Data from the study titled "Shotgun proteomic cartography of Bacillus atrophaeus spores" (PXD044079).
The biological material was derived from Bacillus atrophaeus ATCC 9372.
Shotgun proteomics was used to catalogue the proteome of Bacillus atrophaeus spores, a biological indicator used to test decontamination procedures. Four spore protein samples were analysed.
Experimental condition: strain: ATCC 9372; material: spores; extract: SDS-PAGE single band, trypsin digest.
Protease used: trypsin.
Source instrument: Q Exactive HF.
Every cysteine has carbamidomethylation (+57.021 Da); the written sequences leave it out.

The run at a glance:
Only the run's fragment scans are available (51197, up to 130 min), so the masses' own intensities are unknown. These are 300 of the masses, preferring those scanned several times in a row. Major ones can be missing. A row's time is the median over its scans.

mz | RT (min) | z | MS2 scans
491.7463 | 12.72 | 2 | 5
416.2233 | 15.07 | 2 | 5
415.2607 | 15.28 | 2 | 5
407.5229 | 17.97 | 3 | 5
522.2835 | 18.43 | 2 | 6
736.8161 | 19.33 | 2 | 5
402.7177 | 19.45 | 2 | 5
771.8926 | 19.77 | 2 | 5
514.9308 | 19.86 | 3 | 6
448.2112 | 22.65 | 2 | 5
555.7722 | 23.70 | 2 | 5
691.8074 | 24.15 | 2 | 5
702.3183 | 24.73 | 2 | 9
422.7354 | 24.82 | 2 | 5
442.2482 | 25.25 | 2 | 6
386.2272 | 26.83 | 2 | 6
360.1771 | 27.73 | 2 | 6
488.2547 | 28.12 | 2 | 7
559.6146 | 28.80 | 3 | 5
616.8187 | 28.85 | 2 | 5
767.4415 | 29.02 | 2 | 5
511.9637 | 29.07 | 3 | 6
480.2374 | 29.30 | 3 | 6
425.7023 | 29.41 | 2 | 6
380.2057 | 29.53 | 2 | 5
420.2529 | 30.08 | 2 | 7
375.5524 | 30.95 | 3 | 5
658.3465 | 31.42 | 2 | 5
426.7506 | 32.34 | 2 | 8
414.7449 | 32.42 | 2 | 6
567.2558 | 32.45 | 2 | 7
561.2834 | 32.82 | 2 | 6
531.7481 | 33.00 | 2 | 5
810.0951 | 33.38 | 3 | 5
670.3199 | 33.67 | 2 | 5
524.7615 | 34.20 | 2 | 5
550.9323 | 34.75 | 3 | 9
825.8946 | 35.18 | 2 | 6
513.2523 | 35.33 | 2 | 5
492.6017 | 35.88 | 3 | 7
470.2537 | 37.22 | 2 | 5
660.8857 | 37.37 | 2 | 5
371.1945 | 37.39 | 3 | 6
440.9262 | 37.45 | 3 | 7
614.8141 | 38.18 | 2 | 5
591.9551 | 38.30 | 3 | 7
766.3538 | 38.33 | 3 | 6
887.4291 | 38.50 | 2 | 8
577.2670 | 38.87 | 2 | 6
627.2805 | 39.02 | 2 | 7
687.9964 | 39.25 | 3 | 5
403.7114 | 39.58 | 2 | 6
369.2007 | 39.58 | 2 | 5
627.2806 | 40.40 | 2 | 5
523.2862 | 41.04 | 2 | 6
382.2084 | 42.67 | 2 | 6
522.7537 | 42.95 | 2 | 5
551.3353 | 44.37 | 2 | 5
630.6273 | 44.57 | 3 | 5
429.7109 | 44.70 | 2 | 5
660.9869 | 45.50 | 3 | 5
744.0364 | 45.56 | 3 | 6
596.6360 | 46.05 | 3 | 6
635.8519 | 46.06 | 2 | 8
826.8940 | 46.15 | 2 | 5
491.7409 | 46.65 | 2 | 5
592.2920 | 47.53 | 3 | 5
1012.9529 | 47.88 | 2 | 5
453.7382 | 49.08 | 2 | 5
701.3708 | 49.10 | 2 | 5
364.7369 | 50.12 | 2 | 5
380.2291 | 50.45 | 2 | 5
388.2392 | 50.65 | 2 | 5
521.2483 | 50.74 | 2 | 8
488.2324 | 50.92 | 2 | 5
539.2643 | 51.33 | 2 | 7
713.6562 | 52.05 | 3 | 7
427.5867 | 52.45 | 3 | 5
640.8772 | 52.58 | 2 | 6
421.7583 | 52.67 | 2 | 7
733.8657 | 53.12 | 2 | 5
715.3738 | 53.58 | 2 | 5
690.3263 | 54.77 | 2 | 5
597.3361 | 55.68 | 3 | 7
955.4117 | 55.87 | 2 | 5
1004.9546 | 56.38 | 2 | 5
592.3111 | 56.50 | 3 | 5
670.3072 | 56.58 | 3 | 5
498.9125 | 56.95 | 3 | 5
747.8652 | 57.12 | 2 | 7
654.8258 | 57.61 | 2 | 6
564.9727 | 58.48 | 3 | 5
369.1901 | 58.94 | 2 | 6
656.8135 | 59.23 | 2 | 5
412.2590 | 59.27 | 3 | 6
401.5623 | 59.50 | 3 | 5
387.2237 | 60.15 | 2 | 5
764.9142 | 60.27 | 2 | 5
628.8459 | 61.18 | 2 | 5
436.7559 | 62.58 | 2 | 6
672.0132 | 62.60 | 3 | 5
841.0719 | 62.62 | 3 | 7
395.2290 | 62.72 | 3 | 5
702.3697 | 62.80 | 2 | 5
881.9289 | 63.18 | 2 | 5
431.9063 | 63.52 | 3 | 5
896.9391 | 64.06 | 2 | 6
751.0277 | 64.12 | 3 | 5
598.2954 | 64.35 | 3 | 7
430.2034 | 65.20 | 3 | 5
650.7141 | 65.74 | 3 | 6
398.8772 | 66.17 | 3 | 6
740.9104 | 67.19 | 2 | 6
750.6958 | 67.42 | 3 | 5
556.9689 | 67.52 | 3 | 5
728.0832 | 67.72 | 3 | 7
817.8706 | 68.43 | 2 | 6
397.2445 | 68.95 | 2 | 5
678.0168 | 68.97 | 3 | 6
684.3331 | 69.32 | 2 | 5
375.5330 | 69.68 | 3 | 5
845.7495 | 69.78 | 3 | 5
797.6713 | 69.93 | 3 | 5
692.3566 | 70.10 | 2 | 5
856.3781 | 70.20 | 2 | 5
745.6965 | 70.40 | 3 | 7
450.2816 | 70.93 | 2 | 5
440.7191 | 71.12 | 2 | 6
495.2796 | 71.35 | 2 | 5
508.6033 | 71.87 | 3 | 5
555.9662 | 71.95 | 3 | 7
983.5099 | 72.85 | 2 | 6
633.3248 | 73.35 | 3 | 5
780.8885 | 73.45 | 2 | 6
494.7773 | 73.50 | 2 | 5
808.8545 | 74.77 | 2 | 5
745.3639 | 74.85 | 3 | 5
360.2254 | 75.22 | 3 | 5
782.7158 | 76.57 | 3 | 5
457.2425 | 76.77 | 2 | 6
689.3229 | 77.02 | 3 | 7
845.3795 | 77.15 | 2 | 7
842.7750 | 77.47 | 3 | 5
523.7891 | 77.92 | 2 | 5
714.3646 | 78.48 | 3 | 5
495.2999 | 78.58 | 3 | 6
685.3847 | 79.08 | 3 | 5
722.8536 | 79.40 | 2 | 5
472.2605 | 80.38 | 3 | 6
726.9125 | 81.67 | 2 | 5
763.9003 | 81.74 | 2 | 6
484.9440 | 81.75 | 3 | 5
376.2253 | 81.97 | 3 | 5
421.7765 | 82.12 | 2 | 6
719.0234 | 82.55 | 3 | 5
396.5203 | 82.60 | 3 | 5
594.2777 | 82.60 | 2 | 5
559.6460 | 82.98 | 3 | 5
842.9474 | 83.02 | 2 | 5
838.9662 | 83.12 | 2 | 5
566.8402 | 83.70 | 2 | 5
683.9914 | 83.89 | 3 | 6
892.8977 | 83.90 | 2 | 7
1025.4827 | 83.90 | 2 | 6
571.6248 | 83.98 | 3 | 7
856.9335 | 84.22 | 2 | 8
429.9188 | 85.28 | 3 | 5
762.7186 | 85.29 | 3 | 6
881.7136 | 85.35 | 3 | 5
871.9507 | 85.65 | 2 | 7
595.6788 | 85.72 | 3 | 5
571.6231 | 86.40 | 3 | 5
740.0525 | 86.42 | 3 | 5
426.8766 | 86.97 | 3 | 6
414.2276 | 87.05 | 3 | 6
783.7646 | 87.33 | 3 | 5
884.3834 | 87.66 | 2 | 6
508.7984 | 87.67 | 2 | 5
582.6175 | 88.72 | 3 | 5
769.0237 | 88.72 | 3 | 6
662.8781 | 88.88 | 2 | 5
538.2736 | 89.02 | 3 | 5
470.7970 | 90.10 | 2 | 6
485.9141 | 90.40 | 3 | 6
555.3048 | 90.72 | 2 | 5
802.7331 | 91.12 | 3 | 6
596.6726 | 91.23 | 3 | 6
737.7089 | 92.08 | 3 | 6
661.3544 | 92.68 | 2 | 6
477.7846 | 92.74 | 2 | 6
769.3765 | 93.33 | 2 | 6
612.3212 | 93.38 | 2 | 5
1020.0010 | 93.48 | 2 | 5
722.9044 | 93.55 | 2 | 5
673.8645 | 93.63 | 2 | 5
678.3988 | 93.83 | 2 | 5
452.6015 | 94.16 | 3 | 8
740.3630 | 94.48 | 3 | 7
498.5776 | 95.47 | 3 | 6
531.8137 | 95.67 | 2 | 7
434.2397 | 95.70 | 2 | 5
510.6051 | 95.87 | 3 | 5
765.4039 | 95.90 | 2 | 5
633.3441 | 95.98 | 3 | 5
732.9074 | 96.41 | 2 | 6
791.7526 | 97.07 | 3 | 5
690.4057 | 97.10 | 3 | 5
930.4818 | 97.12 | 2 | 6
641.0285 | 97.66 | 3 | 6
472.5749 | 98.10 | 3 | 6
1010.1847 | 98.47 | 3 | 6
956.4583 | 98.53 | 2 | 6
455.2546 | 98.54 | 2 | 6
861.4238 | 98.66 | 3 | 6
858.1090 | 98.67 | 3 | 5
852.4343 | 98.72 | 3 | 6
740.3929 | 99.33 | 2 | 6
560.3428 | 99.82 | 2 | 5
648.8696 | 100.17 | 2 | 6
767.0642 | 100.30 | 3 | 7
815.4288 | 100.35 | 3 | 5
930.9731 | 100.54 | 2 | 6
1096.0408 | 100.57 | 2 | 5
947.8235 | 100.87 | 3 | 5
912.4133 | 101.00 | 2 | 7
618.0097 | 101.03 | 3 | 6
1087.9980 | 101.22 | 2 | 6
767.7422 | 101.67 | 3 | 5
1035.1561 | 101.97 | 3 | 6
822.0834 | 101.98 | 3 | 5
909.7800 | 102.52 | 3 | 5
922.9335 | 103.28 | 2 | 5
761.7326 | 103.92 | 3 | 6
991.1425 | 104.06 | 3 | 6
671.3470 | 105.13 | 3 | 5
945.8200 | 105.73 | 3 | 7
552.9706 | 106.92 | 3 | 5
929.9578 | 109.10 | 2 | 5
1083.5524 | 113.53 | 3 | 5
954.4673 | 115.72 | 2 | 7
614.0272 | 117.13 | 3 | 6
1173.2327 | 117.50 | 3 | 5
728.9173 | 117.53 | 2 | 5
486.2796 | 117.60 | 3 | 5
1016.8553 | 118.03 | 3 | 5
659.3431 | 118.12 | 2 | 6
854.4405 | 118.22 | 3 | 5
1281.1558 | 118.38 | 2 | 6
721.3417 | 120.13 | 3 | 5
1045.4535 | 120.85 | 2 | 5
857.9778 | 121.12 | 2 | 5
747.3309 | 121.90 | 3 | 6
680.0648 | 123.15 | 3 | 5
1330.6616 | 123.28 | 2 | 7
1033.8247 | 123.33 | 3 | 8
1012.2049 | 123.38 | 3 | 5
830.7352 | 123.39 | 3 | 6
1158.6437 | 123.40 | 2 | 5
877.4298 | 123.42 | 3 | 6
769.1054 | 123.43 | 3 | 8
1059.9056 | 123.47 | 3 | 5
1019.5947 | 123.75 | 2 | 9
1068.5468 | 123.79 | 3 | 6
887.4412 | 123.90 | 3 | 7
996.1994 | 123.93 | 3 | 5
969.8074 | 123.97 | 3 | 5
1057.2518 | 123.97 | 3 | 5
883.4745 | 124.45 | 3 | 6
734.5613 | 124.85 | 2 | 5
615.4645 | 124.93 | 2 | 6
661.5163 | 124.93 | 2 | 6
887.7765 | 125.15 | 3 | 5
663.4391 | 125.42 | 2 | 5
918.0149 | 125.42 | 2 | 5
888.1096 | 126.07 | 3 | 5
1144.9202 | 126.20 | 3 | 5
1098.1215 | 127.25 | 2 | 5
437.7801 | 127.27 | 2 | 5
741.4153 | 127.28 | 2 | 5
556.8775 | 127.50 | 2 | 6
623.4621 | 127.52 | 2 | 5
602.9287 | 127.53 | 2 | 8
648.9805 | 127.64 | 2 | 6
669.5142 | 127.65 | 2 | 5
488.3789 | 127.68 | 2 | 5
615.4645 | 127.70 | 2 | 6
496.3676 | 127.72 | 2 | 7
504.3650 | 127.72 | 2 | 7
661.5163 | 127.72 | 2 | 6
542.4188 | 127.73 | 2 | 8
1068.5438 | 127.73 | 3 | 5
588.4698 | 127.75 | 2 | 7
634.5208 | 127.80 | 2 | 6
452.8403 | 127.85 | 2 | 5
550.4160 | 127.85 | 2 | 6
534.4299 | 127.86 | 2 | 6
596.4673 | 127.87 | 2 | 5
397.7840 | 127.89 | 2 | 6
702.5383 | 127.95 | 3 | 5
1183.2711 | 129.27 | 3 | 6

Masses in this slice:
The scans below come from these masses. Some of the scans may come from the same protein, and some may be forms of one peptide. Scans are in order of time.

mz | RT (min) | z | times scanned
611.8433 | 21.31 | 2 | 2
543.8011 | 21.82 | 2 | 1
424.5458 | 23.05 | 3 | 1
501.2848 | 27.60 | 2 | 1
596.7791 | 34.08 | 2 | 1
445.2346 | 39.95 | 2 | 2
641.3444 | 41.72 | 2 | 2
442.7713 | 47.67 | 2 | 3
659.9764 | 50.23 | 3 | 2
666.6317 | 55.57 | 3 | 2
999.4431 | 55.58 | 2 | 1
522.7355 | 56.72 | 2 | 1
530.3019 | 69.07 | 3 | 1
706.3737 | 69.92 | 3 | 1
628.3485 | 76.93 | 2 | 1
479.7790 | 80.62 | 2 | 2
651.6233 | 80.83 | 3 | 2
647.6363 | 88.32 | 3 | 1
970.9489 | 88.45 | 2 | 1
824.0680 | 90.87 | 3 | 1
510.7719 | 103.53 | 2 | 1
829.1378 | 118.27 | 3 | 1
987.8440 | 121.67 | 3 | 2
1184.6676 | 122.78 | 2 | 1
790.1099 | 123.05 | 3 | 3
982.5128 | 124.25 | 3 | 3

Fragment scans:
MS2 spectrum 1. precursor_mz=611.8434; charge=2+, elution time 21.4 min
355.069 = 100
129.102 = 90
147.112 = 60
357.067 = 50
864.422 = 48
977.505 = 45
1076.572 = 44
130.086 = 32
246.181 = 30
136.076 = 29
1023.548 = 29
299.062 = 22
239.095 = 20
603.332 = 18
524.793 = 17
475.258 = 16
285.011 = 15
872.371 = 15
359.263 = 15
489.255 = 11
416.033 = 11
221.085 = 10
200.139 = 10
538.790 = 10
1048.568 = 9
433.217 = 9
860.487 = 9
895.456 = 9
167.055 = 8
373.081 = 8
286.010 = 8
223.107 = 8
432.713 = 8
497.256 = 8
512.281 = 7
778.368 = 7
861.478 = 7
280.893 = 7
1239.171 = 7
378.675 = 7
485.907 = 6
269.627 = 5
Top hit: AKYTREDIVK
ID confidence: confident
Next best: none
From: Glutamine synthetase (BATR1942_06540, A0ABM5LWZ5)
Ions assigned:
- y1-H2O, 129.10
- y1, 147.11
- b7, 864.42
- b8, 977.51
- b9, 1076.57
- y1-NH3, 130.09
- y2, 246.18
- imm(Y), 136.08
- y8, 1023.55
- y5, 603.33
- y3, 359.26
- b8 2+, 489.26
- b2, 200.14
- b9 2+, 538.79
- y7, 860.49
- b7 2+, 432.71
- y8 2+, 512.28

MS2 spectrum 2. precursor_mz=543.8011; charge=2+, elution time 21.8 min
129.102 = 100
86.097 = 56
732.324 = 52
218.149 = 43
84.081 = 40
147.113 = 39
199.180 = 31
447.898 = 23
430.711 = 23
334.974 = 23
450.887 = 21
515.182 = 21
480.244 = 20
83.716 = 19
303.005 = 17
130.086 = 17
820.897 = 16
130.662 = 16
Top hit: LIKHDFDAK
ID confidence: confident
Next best: none
From: Fructose-1,6-bisphosphatase class 3 (fbp, A0ABN3ZEW6)
Ions assigned:
- y1-H2O, 129.10
- imm(L/I), 86.10
- y6, 732.32
- y2, 218.15
- imm(K-NH3), 84.08
- y1, 147.11
- a2, 199.18
- y7 2+, 430.71
- y4, 480.24
- y1-NH3, 130.09

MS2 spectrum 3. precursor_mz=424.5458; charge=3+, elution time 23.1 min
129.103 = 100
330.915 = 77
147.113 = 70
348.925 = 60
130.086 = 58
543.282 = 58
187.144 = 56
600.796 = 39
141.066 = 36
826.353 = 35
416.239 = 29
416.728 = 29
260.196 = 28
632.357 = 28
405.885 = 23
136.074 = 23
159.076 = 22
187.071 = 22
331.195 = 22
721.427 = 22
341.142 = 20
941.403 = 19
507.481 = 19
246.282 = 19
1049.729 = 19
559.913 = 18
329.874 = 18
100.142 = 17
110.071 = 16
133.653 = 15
Top hit: ADENRPEAEIK
ID confidence: probable
Next best: none
From: Fructose-1,6-bisphosphatase class 3 (fbp, A0ABN3ZEW6)
Ions assigned:
- y1-H2O, 129.10
- y1, 147.11
- y1-NH3, 130.09
- y9 2+, 543.28
- y10 2+, 600.80
- y2, 260.20
- a2, 159.08
- b2, 187.07

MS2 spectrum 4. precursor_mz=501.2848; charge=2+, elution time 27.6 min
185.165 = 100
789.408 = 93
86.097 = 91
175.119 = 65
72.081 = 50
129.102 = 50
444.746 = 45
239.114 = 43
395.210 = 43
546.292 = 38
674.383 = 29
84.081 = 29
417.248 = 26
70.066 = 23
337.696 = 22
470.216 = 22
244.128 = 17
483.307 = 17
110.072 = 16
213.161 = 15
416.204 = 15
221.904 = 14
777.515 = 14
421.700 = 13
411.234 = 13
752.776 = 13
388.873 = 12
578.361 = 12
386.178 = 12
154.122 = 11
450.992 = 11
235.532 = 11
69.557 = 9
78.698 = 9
Top hit: LVDKELER
ID confidence: confident
Next best: none
From: Fructose-1,6-bisphosphatase class 3 (fbp, A0ABN3ZEW6)
Ions assigned:
- a2, 185.17
- y6, 789.41
- imm(L/I), 86.10
- y1, 175.12
- imm(V), 72.08
- y7 2+, 444.75
- y6 2+, 395.21
- y4, 546.29
- y5, 674.38
- imm(K-NH3), 84.08
- y3, 417.25
- y5 2+, 337.70
- internal DK, 244.13
- b2, 213.16

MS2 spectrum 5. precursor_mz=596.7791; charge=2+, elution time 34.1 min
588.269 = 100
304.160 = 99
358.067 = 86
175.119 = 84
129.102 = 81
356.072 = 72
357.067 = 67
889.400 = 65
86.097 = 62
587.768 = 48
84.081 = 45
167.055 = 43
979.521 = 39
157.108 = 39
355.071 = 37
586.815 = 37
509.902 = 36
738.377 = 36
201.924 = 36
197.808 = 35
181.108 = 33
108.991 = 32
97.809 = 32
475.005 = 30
Top hit: RPNFNMEER
ID confidence: probable
Next best: none
From: Fructose-1,6-bisphosphatase class 3 (fbp, A0ABN3ZEW6)
Ions assigned:
- prec-NH3 2+, 588.27
- y2, 304.16
- y1, 175.12
- b7, 889.40
- prec-H2O 2+, 587.77
- y1-H2O, 157.11

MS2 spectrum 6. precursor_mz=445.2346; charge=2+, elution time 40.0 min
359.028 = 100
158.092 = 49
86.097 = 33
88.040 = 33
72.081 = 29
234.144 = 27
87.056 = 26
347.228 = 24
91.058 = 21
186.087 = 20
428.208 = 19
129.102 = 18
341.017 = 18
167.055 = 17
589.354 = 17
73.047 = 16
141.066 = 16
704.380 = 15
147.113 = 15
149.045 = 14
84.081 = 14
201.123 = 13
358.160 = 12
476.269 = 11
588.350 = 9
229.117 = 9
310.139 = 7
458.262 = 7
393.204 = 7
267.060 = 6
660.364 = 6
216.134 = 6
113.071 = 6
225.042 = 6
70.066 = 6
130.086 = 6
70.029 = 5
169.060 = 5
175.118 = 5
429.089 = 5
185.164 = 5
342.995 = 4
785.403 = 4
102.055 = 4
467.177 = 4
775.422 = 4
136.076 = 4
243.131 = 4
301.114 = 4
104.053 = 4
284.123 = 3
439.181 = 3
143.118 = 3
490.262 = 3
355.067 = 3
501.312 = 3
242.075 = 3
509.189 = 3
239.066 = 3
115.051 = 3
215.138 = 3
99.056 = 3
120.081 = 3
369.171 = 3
Top hit: NADLELSK
ID confidence: confident
Next best: none
From: Glutamine synthetase (BATR1942_06540, A0ABM5LWZ5)
Ions assigned:
- a2, 158.09
- imm(L/I), 86.10
- imm(D), 88.04
- y2, 234.14
- a1, 87.06
- y3, 347.23
- b2, 186.09
- y1-H2O, 129.10
- y5, 589.35
- y6, 704.38
- y1, 147.11
- imm(K-NH3), 84.08
- internal DLE, 358.16
- y4, 476.27
- y4-H2O, 458.26
- y2-H2O, 216.13
- y1-NH3, 130.09
- b2-NH3, 169.06
- imm(E), 102.06
- y7, 775.42
- b3, 301.11

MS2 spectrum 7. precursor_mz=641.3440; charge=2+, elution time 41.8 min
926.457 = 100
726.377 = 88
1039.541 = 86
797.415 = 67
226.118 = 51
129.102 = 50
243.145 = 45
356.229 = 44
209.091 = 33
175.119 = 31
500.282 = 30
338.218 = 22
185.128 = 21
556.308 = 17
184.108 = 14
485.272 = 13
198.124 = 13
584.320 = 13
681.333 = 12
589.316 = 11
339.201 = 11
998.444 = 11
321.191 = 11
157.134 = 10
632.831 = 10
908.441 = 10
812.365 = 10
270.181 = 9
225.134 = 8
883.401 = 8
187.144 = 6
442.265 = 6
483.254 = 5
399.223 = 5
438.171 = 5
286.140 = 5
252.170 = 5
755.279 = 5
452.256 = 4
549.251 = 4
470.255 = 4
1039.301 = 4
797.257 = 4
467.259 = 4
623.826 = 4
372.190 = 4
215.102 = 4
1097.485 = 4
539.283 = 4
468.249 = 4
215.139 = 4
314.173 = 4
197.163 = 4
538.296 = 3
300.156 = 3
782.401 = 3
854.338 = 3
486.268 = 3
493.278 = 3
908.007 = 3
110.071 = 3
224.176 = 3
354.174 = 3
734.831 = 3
Top hit: NKLEAPEPIDR
ID confidence: confident
Next best: none
From: Glutamine synthetase (BATR1942_06540, A0ABM5LWZ5)
Ions assigned:
- y8, 926.46
- y6, 726.38
- y9, 1039.54
- y7, 797.42
- b2-NH3, 226.12
- b2, 243.15
- b3, 356.23
- y1, 175.12
- y4, 500.28
- b3-H2O, 338.22
- b5, 556.31
- b4, 485.27
- y10 2+, 584.32
- b3-NH3, 339.20
- prec-NH3 2+, 632.83
- y8-H2O, 908.44
- b2-H2O, 225.13
- internal KLEA, 442.27
- y4-NH3, 483.25
- b4-H2O, 467.26
- b5-NH3, 539.28
- b4-NH3, 468.25
- internal LEA, 314.17
- b5-H2O, 538.30
- b7, 782.40

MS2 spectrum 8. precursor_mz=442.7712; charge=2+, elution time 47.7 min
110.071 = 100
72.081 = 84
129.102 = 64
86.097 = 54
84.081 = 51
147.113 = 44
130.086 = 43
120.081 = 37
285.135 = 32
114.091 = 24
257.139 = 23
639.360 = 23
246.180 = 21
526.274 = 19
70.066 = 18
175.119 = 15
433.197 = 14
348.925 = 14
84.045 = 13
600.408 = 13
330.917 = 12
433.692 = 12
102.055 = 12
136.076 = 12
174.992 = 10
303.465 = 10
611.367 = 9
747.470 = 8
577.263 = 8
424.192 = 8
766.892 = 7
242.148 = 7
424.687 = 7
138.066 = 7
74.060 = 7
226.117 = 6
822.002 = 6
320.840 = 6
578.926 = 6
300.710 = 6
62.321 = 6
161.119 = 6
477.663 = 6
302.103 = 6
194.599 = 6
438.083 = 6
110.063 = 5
Top hit: HFIAGIVK
ID confidence: confident
Next best: none
From: Glutamine synthetase (BATR1942_06540, A0ABM5LWZ5)
Ions assigned:
- imm(H), 110.07
- imm(V), 72.08
- y1-H2O, 129.10
- imm(L/I), 86.10
- imm(K-NH3), 84.08
- y1, 147.11
- y1-NH3, 130.09
- imm(F), 120.08
- b2, 285.14
- a2, 257.14
- b6, 639.36
- y2, 246.18
- b5, 526.27
- y6, 600.41
- a6, 611.37
- y7, 747.47
- internal IAG, 242.15
- y6 2+, 300.71

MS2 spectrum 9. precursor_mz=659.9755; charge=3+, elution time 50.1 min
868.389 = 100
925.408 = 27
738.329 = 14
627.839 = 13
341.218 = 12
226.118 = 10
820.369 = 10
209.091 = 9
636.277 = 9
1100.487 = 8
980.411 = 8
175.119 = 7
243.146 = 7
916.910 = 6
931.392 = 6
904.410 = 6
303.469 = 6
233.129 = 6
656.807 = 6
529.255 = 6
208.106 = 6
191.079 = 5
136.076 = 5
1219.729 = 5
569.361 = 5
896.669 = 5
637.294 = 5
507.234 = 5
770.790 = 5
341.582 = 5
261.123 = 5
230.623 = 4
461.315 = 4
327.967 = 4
Top hit: KNPYYYLREDEATCR
ID confidence: confident
Next best: none
From: Fructose-1,6-bisphosphatase class 3 (fbp, A0ABN3ZEW6)
Ions assigned:
- y13 2+, 868.39
- y14 2+, 925.41
- y11 2+, 738.33
- b2-NH3, 226.12
- y5, 636.28
- y1, 175.12
- b2, 243.15
- y14-NH3 2+, 916.91
- internal PY-CO, 233.13
- y10 2+, 656.81
- imm(Y), 136.08
- y4, 507.23
- internal PY, 261.12

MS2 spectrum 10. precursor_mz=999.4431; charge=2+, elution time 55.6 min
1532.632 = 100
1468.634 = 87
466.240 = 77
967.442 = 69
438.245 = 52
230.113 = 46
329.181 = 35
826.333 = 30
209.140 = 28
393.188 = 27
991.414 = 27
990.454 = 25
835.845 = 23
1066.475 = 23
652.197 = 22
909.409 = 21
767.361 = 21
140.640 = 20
Top hit: TQVHPWEREQYM(ox)SQY
ID confidence: possible
Next best: none
From: Glutamine synthetase (BATR1942_06540, A0ABM5LWZ5), if the peptide is right
Ions assigned:
- y11, 1532.63
- b4, 466.24
- prec-CH4SO 2+, 967.44
- a4, 438.25
- b2, 230.11
- b3, 329.18
- prec-H2O 2+, 990.45

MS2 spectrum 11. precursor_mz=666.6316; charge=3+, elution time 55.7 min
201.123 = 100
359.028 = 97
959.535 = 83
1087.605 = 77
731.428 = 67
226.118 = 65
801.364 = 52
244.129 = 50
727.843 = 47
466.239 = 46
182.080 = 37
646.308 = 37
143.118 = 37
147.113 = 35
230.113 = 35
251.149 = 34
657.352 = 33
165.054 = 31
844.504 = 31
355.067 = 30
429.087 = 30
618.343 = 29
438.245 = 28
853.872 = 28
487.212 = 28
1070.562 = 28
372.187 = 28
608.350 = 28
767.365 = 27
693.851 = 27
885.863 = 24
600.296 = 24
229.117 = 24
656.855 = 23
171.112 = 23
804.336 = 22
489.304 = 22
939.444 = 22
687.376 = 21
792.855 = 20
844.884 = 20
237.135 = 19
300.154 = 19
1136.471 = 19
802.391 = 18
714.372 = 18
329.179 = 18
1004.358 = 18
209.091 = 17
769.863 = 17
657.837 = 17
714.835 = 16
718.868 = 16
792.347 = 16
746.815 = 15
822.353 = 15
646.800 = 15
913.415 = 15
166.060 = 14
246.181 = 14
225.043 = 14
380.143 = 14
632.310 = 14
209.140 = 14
Top hit: TQVHPWEREQYM(ox)SQY
ID confidence: confident
Next best: none
From: Glutamine synthetase (BATR1942_06540, A0ABM5LWZ5)
Ions assigned:
- b12 2+, 801.36
- b11 2+, 727.84
- b4, 466.24
- y1, 182.08
- b10 2+, 646.31
- b2, 230.11
- a4, 438.25
- b12-NH3 2+, 792.86
- b13 2+, 844.88
- b3, 329.18
- b12-H2O 2+, 792.35
- y3-NH3, 380.14

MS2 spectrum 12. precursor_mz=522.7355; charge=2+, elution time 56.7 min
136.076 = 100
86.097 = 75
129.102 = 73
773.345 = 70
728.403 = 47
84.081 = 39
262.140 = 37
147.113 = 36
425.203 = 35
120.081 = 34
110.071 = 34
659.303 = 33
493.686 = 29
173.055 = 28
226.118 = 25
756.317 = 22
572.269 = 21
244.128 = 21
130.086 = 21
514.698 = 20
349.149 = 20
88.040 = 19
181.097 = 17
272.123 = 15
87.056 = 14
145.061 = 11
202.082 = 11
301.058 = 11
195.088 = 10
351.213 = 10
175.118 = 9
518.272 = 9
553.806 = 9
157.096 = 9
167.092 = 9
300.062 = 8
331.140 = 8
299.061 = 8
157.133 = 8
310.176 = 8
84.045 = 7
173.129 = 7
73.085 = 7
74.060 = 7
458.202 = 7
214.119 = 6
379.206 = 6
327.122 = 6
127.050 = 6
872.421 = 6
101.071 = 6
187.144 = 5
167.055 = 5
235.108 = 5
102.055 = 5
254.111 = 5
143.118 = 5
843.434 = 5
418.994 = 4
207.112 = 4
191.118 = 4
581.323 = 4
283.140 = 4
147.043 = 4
Top hit: DGVNSFYDK
ID confidence: confident
Next best: none
From: Glutamine synthetase (BATR1942_06540, A0ABM5LWZ5)
Ions assigned:
- imm(Y), 136.08
- y1-H2O, 129.10
- y6, 773.35
- imm(K-NH3), 84.08
- y2, 262.14
- y1, 147.11
- y3, 425.20
- imm(F), 120.08
- y5, 659.30
- b2, 173.06
- y6-NH3, 756.32
- y4, 572.27
- a3, 244.13
- y1-NH3, 130.09
- internal NSF, 349.15
- a1, 88.04
- b3, 272.12
- imm(N), 87.06
- a2, 145.06
- internal NS, 202.08
- internal GV, 157.10
- internal NSF-H2O, 331.14
- internal VN, 214.12
- y7, 872.42
- internal SF, 235.11
- b3-H2O, 254.11
- internal SF-CO, 207.11

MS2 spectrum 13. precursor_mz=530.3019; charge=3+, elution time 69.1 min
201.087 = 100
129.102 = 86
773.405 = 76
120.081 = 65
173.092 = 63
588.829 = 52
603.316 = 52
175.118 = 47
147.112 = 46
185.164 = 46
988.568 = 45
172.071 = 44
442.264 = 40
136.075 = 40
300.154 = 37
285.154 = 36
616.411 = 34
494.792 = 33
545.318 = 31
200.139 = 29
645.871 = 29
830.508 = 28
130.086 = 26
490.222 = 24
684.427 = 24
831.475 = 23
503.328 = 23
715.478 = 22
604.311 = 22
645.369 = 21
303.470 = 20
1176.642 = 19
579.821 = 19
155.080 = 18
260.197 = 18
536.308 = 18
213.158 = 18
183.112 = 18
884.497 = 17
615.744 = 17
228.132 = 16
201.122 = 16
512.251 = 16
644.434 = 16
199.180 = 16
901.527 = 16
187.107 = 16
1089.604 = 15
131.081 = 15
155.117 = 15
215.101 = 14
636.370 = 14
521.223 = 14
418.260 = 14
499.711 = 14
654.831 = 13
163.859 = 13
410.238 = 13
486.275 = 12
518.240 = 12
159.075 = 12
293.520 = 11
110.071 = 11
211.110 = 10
Top hit: AEVLSTGTDVLTVKR
ID confidence: confident
Next best: none
From: Fructose-1,6-bisphosphatase class 3 (fbp, A0ABN3ZEW6)
Ions assigned:
- b2, 201.09
- a2, 173.09
- y11 2+, 588.83
- y1, 175.12
- y9, 988.57
- b3, 300.15
- y5, 616.41
- y9 2+, 494.79
- y10 2+, 545.32
- y12 2+ isotope, 645.87
- y7, 830.51
- y4, 503.33
- y6, 715.48
- y12 2+, 645.37
- y11, 1176.64
- y11-H2O 2+, 579.82
- y10-H2O 2+, 536.31
- y10, 1089.60
- y12-H2O 2+, 636.37
- y9-NH3 2+, 486.28

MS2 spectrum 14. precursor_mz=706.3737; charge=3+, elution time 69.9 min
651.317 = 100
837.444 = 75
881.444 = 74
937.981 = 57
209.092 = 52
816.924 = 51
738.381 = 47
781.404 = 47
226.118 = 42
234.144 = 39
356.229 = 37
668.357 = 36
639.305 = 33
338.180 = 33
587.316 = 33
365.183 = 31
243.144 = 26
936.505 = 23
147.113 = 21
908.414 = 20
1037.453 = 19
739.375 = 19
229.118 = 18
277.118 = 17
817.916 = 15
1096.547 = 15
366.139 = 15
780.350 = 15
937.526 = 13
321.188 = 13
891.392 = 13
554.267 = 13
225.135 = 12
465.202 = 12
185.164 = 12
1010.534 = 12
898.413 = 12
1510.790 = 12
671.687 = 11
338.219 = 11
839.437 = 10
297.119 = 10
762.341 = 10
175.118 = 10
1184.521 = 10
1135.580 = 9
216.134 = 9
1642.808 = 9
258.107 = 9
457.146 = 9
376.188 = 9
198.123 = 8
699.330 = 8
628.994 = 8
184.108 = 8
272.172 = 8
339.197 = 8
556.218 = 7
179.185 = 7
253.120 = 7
Compared with scan 7, this peptide measures about 835.43 Da heavier. Shared peaks include that scan's b2 and b3. Moved by the same mass: scan 7's y1 to 1010.53 (y8 here).
Top hit: NKLEAPEPIDRNIYVMSK
ID confidence: confident
Next best: none
From: Glutamine synthetase (BATR1942_06540, A0ABM5LWZ5)
Ions assigned:
- y15 2+, 881.44
- y16 2+, 937.98
- y14 2+, 816.92
- y13 2+, 781.40
- b2-NH3, 226.12
- y2, 234.14
- b3, 356.23
- y11 2+, 668.36
- y3, 365.18
- b2, 243.14
- y1, 147.11
- b2-H2O, 225.14
- y8, 1010.53
- b3-H2O, 338.22
- y2-H2O, 216.13
- b3-NH3, 339.20
Likely also present: IDFEQEPPM(ox)YK [z=2] - b2 229.12, b3 376.19, y4 554.27, y5 651.32, y7 908.41, y8 1037.45, y9 1184.52

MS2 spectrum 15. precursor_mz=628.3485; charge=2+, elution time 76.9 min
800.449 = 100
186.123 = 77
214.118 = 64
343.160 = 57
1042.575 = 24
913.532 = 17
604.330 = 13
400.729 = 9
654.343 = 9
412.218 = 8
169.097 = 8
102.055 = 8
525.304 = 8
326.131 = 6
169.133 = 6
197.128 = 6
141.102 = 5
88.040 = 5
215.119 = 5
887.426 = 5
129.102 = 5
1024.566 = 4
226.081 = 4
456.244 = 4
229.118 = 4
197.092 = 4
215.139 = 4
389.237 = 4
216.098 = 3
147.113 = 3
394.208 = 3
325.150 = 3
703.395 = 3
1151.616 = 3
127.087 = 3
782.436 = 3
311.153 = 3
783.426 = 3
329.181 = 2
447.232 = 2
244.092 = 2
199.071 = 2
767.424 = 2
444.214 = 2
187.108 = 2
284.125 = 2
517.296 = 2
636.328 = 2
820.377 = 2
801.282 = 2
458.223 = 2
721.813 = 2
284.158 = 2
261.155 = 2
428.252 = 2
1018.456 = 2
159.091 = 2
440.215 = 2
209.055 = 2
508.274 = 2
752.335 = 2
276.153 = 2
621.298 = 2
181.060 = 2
Top hit: NVEIPVSQLEK
ID confidence: confident
Next best: none
From: Glutamine synthetase (BATR1942_06540, A0ABM5LWZ5)
Ions assigned:
- y7, 800.45
- a2, 186.12
- b2, 214.12
- b3, 343.16
- y9, 1042.58
- y8, 913.53
- y5, 604.33
- y7 2+, 400.73
- internal PVSQLE, 654.34
- internal PVSQ, 412.22
- internal VS-H2O, 169.10
- imm(E), 102.06
- internal PVSQL, 525.30
- b3-NH3, 326.13
- internal PV-CO, 169.13
- internal PV, 197.13
- b2 isotope, 215.12
- y1-H2O, 129.10
- y9-H2O, 1024.57
- b4, 456.24
- internal VE, 229.12
- b2-NH3, 197.09
- y3, 389.24
- internal SQ, 216.10
- y1, 147.11
- b3-H2O, 325.15
- y6, 703.40
- y7-H2O, 782.44
- y7-NH3, 783.43
- internal SQL, 329.18
- internal VS, 187.11
- y4, 517.30
- internal SQLE, 458.22
- internal PVS, 284.16
- a4, 428.25
- y2, 276.15

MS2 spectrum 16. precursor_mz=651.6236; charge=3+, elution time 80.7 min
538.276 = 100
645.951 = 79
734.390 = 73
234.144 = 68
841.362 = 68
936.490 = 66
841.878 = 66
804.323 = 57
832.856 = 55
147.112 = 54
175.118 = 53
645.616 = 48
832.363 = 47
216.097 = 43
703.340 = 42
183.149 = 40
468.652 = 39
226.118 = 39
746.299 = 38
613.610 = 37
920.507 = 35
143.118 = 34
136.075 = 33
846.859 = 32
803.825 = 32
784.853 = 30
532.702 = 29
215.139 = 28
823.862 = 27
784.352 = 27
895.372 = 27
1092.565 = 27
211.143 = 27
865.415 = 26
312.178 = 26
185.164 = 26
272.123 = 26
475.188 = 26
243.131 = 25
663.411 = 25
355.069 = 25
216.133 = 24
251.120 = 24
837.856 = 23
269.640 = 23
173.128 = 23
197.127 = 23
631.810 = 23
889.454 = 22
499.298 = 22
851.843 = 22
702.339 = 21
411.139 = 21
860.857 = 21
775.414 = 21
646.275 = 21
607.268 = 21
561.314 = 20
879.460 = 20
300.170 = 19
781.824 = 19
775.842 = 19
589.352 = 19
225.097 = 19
Relative to scan 6, this peptide measures about 1063.39 Da heavier. Recurring here: that scan's y1, y2, y5 and y7.
Top hit: DGVNSFYDKNADLELSK with a calcium ion in place of two protons (+37.947 Da); the site is not settled
ID confidence: probable
Next best: none
From: Glutamine synthetase (BATR1942_06540, A0ABM5LWZ5)
Ions assigned:
- prec-NH3 3+, 645.95
- y2, 234.14
- y14 2+, 841.36
- b14 2+ isotope, 804.32
- y14-NH3 2+, 832.86
- y1, 147.11
- prec-H2O 3+, 645.62
- y14-H2O 2+, 832.36
- imm(Y), 136.08
- b14 2+, 803.83
- y13 2+ isotope, 784.85
- b9 2+, 532.70
- y13 2+, 784.35
- b16-NH3 2+, 895.37
- b3, 272.12
- y2-H2O, 216.13
- y8, 889.45
- b15-NH3 2+, 851.84
- y7, 775.41
- y13-NH3 2+, 775.84
- y5, 589.35

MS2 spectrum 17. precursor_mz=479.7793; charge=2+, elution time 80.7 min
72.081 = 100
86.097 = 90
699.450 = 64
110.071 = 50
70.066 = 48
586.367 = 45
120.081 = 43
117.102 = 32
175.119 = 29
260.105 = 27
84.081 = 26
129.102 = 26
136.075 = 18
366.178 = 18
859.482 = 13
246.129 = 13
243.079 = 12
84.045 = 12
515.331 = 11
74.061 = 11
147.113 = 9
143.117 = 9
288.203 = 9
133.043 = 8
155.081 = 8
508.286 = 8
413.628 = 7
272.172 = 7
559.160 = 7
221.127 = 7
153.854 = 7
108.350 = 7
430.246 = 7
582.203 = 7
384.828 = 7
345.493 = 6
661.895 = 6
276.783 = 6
Top hit: VCLANIIR
ID confidence: confident
Next best: none
From: Fructose-1,6-bisphosphatase class 3 (fbp, A0ABN3ZEW6)
Ions assigned:
- imm(V), 72.08
- imm(L/I), 86.10
- y6, 699.45
- y5, 586.37
- y1, 175.12
- b2, 260.11
- y7, 859.48
- y4, 515.33
- y2, 288.20
- imm(C(cam)), 133.04
- y7 2+, 430.25

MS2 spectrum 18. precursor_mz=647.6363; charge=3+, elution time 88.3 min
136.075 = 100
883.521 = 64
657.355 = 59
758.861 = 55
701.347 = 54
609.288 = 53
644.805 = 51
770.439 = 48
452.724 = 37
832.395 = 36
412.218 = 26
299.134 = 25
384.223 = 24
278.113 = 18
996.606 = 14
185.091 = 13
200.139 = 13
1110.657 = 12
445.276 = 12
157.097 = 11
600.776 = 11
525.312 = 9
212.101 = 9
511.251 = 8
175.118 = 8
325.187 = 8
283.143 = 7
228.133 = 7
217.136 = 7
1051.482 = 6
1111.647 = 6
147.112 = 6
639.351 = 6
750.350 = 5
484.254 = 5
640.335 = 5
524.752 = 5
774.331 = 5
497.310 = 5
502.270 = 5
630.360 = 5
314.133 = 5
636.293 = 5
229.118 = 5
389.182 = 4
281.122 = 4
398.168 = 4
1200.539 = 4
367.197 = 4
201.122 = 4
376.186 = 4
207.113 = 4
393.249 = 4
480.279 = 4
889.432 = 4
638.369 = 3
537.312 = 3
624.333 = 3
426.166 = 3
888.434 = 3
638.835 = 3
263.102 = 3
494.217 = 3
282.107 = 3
Top hit: GGYFDLAPTDLGENCRR
ID confidence: probable
Next best: none
From: Glutamine synthetase (BATR1942_06540, A0ABM5LWZ5)
Ions assigned:
- imm(Y), 136.08
- y13 2+, 758.86
- y12 2+, 701.35
- y10 2+, 609.29
- y11 2+, 644.81
- y7 2+, 452.72
- y14 2+, 832.40
- b3, 278.11
- y10-NH3 2+, 600.78
- y1, 175.12
- y13-NH3 2+, 750.35
- y6-NH3, 774.33
- internal PTD, 314.13
- y11-NH3 2+, 636.29
- internal DL, 229.12
- y10-NH3, 1200.54
- internal DL-CO, 201.12
- internal FDL, 376.19
- internal YFD, 426.17
- internal FD, 263.10
Likely also present: SPNIILPDANLK [z=2] - y1 147.11, b2 185.09, b3 299.13, b4 412.22, y4 445.28, y6 657.36, y7 770.44, y8 883.52, y9 996.61

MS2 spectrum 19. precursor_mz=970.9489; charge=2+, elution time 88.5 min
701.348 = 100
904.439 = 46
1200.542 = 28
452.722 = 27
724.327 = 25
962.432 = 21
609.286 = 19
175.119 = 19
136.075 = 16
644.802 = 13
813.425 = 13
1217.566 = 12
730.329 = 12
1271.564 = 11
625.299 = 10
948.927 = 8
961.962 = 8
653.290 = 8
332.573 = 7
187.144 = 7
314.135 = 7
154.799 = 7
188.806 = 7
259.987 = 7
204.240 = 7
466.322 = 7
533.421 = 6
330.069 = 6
The same neutral mass as scan 18, at another charge and at about the same time. Recurring here: that scan's y1, y10 2+, y11 2+ and y12 2+.
Top hit: GGYFDLAPTDLGENCRR
ID confidence: probable
Next best: none
From: Glutamine synthetase (BATR1942_06540, A0ABM5LWZ5)
Ions assigned:
- y12 2+, 701.35
- y7, 904.44
- y10-NH3, 1200.54
- b7, 724.33
- prec-NH3 2+, 962.43
- y10 2+, 609.29
- y1, 175.12
- imm(Y), 136.08
- y11 2+, 644.80
- y10, 1217.57
- y11-NH3, 1271.56
- a6, 625.30
- b6, 653.29
- internal PTD, 314.14

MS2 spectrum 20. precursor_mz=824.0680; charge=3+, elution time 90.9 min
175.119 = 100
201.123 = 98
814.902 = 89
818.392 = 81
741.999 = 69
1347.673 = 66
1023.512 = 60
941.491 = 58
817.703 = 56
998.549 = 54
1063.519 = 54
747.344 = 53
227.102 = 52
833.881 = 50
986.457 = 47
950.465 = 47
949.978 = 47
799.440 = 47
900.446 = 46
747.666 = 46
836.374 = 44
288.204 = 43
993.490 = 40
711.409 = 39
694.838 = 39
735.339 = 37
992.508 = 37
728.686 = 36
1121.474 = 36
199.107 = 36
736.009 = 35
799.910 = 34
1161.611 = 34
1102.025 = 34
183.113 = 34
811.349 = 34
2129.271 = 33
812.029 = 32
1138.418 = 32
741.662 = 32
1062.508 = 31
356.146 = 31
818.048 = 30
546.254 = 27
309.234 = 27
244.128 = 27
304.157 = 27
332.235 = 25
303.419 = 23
Top hit: GTEHFVSDLHGEYQAFQHVLR
ID confidence: confident
Next best: none
From: Fructose-1,6-bisphosphatase class 3 (fbp, A0ABN3ZEW6)
Ions assigned:
- y1, 175.12
- prec-NH3 3+, 818.39
- y11, 1347.67
- y17 2+, 1023.51
- y8, 998.55
- b9, 986.46
- y16 2+, 949.98
- y15 2+, 900.45
- b15 2+, 836.37
- y2, 288.20
- y9, 1161.61

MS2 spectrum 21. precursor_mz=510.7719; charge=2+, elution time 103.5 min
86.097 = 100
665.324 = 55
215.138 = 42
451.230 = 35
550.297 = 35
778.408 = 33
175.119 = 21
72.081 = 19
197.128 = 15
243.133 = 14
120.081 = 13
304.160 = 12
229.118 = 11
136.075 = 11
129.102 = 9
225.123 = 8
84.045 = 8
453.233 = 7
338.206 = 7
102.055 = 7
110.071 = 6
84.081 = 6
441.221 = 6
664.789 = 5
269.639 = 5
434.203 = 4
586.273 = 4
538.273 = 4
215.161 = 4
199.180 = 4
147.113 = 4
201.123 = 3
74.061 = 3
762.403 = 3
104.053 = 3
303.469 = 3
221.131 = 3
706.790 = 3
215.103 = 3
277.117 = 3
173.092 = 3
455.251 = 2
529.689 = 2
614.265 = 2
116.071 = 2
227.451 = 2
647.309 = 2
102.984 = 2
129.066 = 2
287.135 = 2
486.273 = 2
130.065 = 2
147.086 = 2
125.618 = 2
Top hit: ELLDVFER
ID confidence: confident
Next best: none
From: Fructose-1,6-bisphosphatase class 3 (fbp, A0ABN3ZEW6)
Ions assigned:
- imm(L/I), 86.10
- y5, 665.32
- a2, 215.14
- y3, 451.23
- y4, 550.30
- y6, 778.41
- y1, 175.12
- imm(V), 72.08
- b2, 243.13
- imm(F), 120.08
- y2, 304.16
- internal LD, 229.12
- b2-H2O, 225.12
- imm(E-H2O), 84.05
- b4-H2O, 453.23
- b3-H2O, 338.21
- a1, 102.06
- y3-NH3, 434.20
- internal LD-CO, 201.12
- internal DV, 215.10
- internal FE, 277.12
- y5-H2O, 647.31
- y2-NH3, 287.14

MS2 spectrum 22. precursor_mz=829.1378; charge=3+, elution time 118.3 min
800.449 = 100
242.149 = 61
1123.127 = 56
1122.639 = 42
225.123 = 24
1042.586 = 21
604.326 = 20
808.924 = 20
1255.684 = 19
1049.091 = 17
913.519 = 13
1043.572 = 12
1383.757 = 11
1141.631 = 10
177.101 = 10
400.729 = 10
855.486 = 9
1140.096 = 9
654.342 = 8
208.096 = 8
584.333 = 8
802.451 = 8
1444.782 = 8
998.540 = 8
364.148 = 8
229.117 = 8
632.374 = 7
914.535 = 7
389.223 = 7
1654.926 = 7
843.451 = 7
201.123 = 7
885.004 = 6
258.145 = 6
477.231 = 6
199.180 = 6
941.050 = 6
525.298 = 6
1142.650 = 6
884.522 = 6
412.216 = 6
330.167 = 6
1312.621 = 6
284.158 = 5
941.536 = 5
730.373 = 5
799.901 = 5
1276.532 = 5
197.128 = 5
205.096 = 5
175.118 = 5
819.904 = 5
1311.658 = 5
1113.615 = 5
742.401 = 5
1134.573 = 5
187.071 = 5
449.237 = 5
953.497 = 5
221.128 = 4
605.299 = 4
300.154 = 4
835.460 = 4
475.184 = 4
Against scan 15, this peptide measures about 1229.71 Da heavier. The peaks in common include that scan's y5, y7, y7 2+, y8 and y9.
Top hit: LQFTDILGTIKNVEIPVSQLEK
ID confidence: confident
Next best: none
From: Glutamine synthetase (BATR1942_06540, A0ABM5LWZ5)
Ions assigned:
- y7, 800.45
- b2, 242.15
- y20 2+, 1122.64
- b2-NH3, 225.12
- y9, 1042.59
- y5, 604.33
- y11, 1255.68
- b19 2+, 1049.09
- y8, 913.52
- y12, 1383.76
- y10, 1141.63
- y7 2+, 400.73
- internal PVSQLE, 654.34
- internal FTD, 364.15
- internal DI, 229.12
- b3, 389.22
- y15, 1654.93
- internal DI-CO, 201.12
- y2-H2O, 258.15
- internal FTDI, 477.23
- y17 2+, 941.05
- internal PVSQL, 525.30
- y16 2+, 884.52
- internal PVSQ, 412.22
- internal TDI, 330.17
- internal PVS, 284.16
- b17 2+, 941.54
- internal PV, 197.13
- y20-H2O 2+, 1113.62
- b5, 605.30

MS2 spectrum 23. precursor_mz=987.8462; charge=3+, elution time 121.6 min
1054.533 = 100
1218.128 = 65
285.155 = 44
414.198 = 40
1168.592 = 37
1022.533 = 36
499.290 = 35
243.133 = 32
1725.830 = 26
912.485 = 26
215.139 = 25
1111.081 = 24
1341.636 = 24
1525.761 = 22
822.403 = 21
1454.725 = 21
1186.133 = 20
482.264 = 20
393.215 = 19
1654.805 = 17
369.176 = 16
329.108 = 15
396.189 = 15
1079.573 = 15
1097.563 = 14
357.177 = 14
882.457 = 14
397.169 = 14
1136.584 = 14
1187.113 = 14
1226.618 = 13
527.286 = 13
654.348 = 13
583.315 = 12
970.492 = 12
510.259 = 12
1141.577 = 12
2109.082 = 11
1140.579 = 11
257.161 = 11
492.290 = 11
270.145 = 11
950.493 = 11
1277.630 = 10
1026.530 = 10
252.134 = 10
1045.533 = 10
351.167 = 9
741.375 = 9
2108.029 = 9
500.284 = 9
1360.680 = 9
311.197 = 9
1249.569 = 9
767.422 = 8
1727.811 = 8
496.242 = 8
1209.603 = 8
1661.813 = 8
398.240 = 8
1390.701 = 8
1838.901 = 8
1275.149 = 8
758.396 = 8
Top hit: LENGIVDLPATLAEALDEFKSNEVM(ox)VK
ID confidence: confident
Next best: none
From: Glutamine synthetase (BATR1942_06540, A0ABM5LWZ5)
Ions assigned:
- y19 2+, 1054.53
- y22 2+, 1218.13
- internal NGI, 285.16
- b4, 414.20
- y21 2+, 1168.59
- b10, 1022.53
- a5, 499.29
- b2, 243.13
- y15, 1725.83
- a2, 215.14
- y20 2+, 1111.08
- y11, 1341.64
- y13, 1525.76
- y7, 822.40
- y12, 1454.73
- y3, 393.22
- y14, 1654.81
- b4-H2O, 396.19
- y9-H2O, 1079.57
- y9, 1097.56
- b3, 357.18
- b4-NH3, 397.17
- y21-CH4SO 2+, 1136.58
- y10, 1226.62
- b5, 527.29
- y17 2+, 970.49
- b5-NH3, 510.26
- y4, 492.29
- internal PAT, 270.15
- y8, 950.49
- y11-CH4SO, 1277.63
- internal PAT-H2O, 252.13
- y19-H2O 2+, 1045.53
- b7, 741.38
- y19, 2108.03
- y10-NH3, 1209.60
- y16, 1838.90

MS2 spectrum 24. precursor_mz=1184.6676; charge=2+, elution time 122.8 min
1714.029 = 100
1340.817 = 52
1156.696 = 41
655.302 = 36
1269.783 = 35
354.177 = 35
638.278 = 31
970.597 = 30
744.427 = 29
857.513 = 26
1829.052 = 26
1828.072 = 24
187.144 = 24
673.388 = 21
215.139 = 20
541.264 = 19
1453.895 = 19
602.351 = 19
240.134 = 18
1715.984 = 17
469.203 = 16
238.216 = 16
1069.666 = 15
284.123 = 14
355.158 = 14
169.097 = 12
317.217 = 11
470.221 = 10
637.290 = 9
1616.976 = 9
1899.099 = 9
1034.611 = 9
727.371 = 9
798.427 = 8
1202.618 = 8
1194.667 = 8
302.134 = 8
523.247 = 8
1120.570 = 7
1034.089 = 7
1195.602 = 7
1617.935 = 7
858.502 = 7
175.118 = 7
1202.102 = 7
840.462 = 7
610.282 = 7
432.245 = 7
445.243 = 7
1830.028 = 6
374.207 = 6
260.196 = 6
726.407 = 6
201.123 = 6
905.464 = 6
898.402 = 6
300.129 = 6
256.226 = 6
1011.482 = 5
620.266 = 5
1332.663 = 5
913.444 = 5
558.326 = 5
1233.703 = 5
Top hit: SVDPAANPYLALSVLLAAGLDGIK
ID confidence: probable
Next best: none
From: Glutamine synthetase (BATR1942_06540, A0ABM5LWZ5)
Ions assigned:
- y17, 1714.03
- y14, 1340.82
- y12, 1156.70
- b7, 655.30
- y13, 1269.78
- internal PAAN, 354.18
- b7-NH3, 638.28
- y10, 970.60
- y8, 744.43
- y9, 857.51
- y18, 1828.07
- y7, 673.39
- b6, 541.26
- y15, 1453.90
- y6, 602.35
- internal PAA, 240.13
- y11, 1069.67
- b3-H2O, 284.12
- b2-H2O, 169.10
- y3, 317.22
- b5, 470.22
- b7-H2O, 637.29
- y16, 1616.98
- y19, 1899.10
- b3, 302.13
- b6-H2O, 523.25
- y21 2+, 1034.09
- b12-NH3, 1195.60
- y4, 432.25
- internal PYLA, 445.24
- internal PYL, 374.21
- y2, 260.20
- y8-H2O, 726.41
- internal LS, 201.12
- b9-NH3, 898.40
- b10-NH3, 1011.48
- internal PYLAL, 558.33

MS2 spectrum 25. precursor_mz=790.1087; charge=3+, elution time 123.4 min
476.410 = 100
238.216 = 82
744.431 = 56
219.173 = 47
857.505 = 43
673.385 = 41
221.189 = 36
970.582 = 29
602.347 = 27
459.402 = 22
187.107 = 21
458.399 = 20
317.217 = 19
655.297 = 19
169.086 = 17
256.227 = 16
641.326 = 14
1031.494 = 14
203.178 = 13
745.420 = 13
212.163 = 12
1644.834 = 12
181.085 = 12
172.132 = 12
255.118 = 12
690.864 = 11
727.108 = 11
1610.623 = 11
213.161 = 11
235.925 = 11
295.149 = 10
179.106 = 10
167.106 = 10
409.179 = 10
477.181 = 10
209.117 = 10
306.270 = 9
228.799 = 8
The same neutral mass as scan 24, in a different charge state. Recurring here: scan 24's b7, y3, y6, y7, y9 and y10.
Top hit: SVDPAANPYLALSVLLAAGLDGIK
ID confidence: probable
Next best: none
From: Glutamine synthetase (BATR1942_06540, A0ABM5LWZ5)
Ions assigned:
- y9, 857.51
- y7, 673.39
- y10, 970.58
- y6, 602.35
- b2, 187.11
- y3, 317.22
- b7, 655.30

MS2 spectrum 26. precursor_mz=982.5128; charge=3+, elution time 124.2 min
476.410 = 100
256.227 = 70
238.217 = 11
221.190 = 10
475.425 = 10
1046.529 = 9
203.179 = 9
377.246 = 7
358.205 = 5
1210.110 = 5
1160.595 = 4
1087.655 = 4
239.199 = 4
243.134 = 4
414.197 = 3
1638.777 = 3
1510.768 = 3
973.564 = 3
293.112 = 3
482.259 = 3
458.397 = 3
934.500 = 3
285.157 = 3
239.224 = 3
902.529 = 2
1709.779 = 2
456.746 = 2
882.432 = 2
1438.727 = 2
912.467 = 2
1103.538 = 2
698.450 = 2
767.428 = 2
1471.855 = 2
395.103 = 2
Relative to scan 23, the neutral mass is about 16.00 Da lighter. Shared peaks include that scan's b2 and b4. Shifted by that mass, divided by the ion's charge: scan 23's y8 to 934.50, y12 to 1438.73, y14 to 1638.78, y19 2+ to 1046.53, y21 2+ to 1160.60.
Top hit: LENGIVDLPATLAEALDEFKSNEVMVK
ID confidence: probable
Next best: none
From: Glutamine synthetase (BATR1942_06540, A0ABM5LWZ5)
Ions assigned:
- y19 2+, 1046.53
- y22 2+, 1210.11
- y21 2+, 1160.60
- b2, 243.13
- b4, 414.20
- y14, 1638.78
- y8, 934.50
- y12, 1438.73

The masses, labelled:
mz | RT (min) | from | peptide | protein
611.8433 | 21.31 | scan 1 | AKYTREDIVK | Glutamine synthetase (A0ABM5LWZ5)
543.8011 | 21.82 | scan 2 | LIKHDFDAK | fbp
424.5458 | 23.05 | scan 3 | ADENRPEAEIK | fbp
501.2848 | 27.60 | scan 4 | LVDKELER | fbp
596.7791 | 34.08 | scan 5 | RPNFNMEER | fbp
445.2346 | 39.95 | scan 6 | NADLELSK | Glutamine synthetase (A0ABM5LWZ5)
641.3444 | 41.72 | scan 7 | NKLEAPEPIDR | Glutamine synthetase (A0ABM5LWZ5)
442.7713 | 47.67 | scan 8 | HFIAGIVK | Glutamine synthetase (A0ABM5LWZ5)
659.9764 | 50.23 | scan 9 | KNPYYYLREDEATCR | fbp
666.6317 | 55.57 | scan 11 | TQVHPWEREQYM(ox)SQY | Glutamine synthetase (A0ABM5LWZ5)
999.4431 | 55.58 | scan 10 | TQVHPWEREQYM(ox)SQY (uncertain) | Glutamine synthetase (A0ABM5LWZ5), if the peptide is right
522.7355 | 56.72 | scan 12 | DGVNSFYDK | Glutamine synthetase (A0ABM5LWZ5)
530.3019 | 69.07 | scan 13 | AEVLSTGTDVLTVKR | fbp
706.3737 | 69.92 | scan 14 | NKLEAPEPIDRNIYVMSK | Glutamine synthetase (A0ABM5LWZ5)
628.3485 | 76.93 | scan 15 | NVEIPVSQLEK | Glutamine synthetase (A0ABM5LWZ5)
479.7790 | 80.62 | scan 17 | VCLANIIR | fbp
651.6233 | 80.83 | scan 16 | DGVNSFYDKNADLELSK + a calcium ion in place of two protons (+37.947 Da) (site open) | Glutamine synthetase (A0ABM5LWZ5)
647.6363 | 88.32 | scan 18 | GGYFDLAPTDLGENCRR | Glutamine synthetase (A0ABM5LWZ5)
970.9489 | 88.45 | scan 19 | GGYFDLAPTDLGENCRR | Glutamine synthetase (A0ABM5LWZ5)
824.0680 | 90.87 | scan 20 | GTEHFVSDLHGEYQAFQHVLR | fbp
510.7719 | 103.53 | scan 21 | ELLDVFER | fbp
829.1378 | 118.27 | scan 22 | LQFTDILGTIKNVEIPVSQLEK | Glutamine synthetase (A0ABM5LWZ5)
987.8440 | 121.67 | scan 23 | LENGIVDLPATLAEALDEFKSNEVM(ox)VK | Glutamine synthetase (A0ABM5LWZ5)
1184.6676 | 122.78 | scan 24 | SVDPAANPYLALSVLLAAGLDGIK | Glutamine synthetase (A0ABM5LWZ5)
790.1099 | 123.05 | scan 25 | SVDPAANPYLALSVLLAAGLDGIK | Glutamine synthetase (A0ABM5LWZ5)
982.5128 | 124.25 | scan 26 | LENGIVDLPATLAEALDEFKSNEVMVK | Glutamine synthetase (A0ABM5LWZ5)

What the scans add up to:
- Scans 1, 6, 7, 8, 11, 12, 14, 15, 16, 18, 19, 22, 23, 24, 25 and 26: 13 peptides of Glutamine synthetase (BATR1942_06540, A0ABM5LWZ5). These scans cover residues 2-11, 23-44, 154-170, 253-269, 273-280, 336-377, 381-407 and 430-444 of its 444 residues. Scan 10 may belong here too.
- Scans 2, 3, 4, 5, 9, 13, 17, 20 and 21: 9 peptides of Fructose-1,6-bisphosphatase class 3 (fbp, A0ABN3ZEW6). These scans cover residues 35-55, 94-102, 239-246, 286-296, 320-328, 436-443, 498-512 and 590-612 of its 641 residues.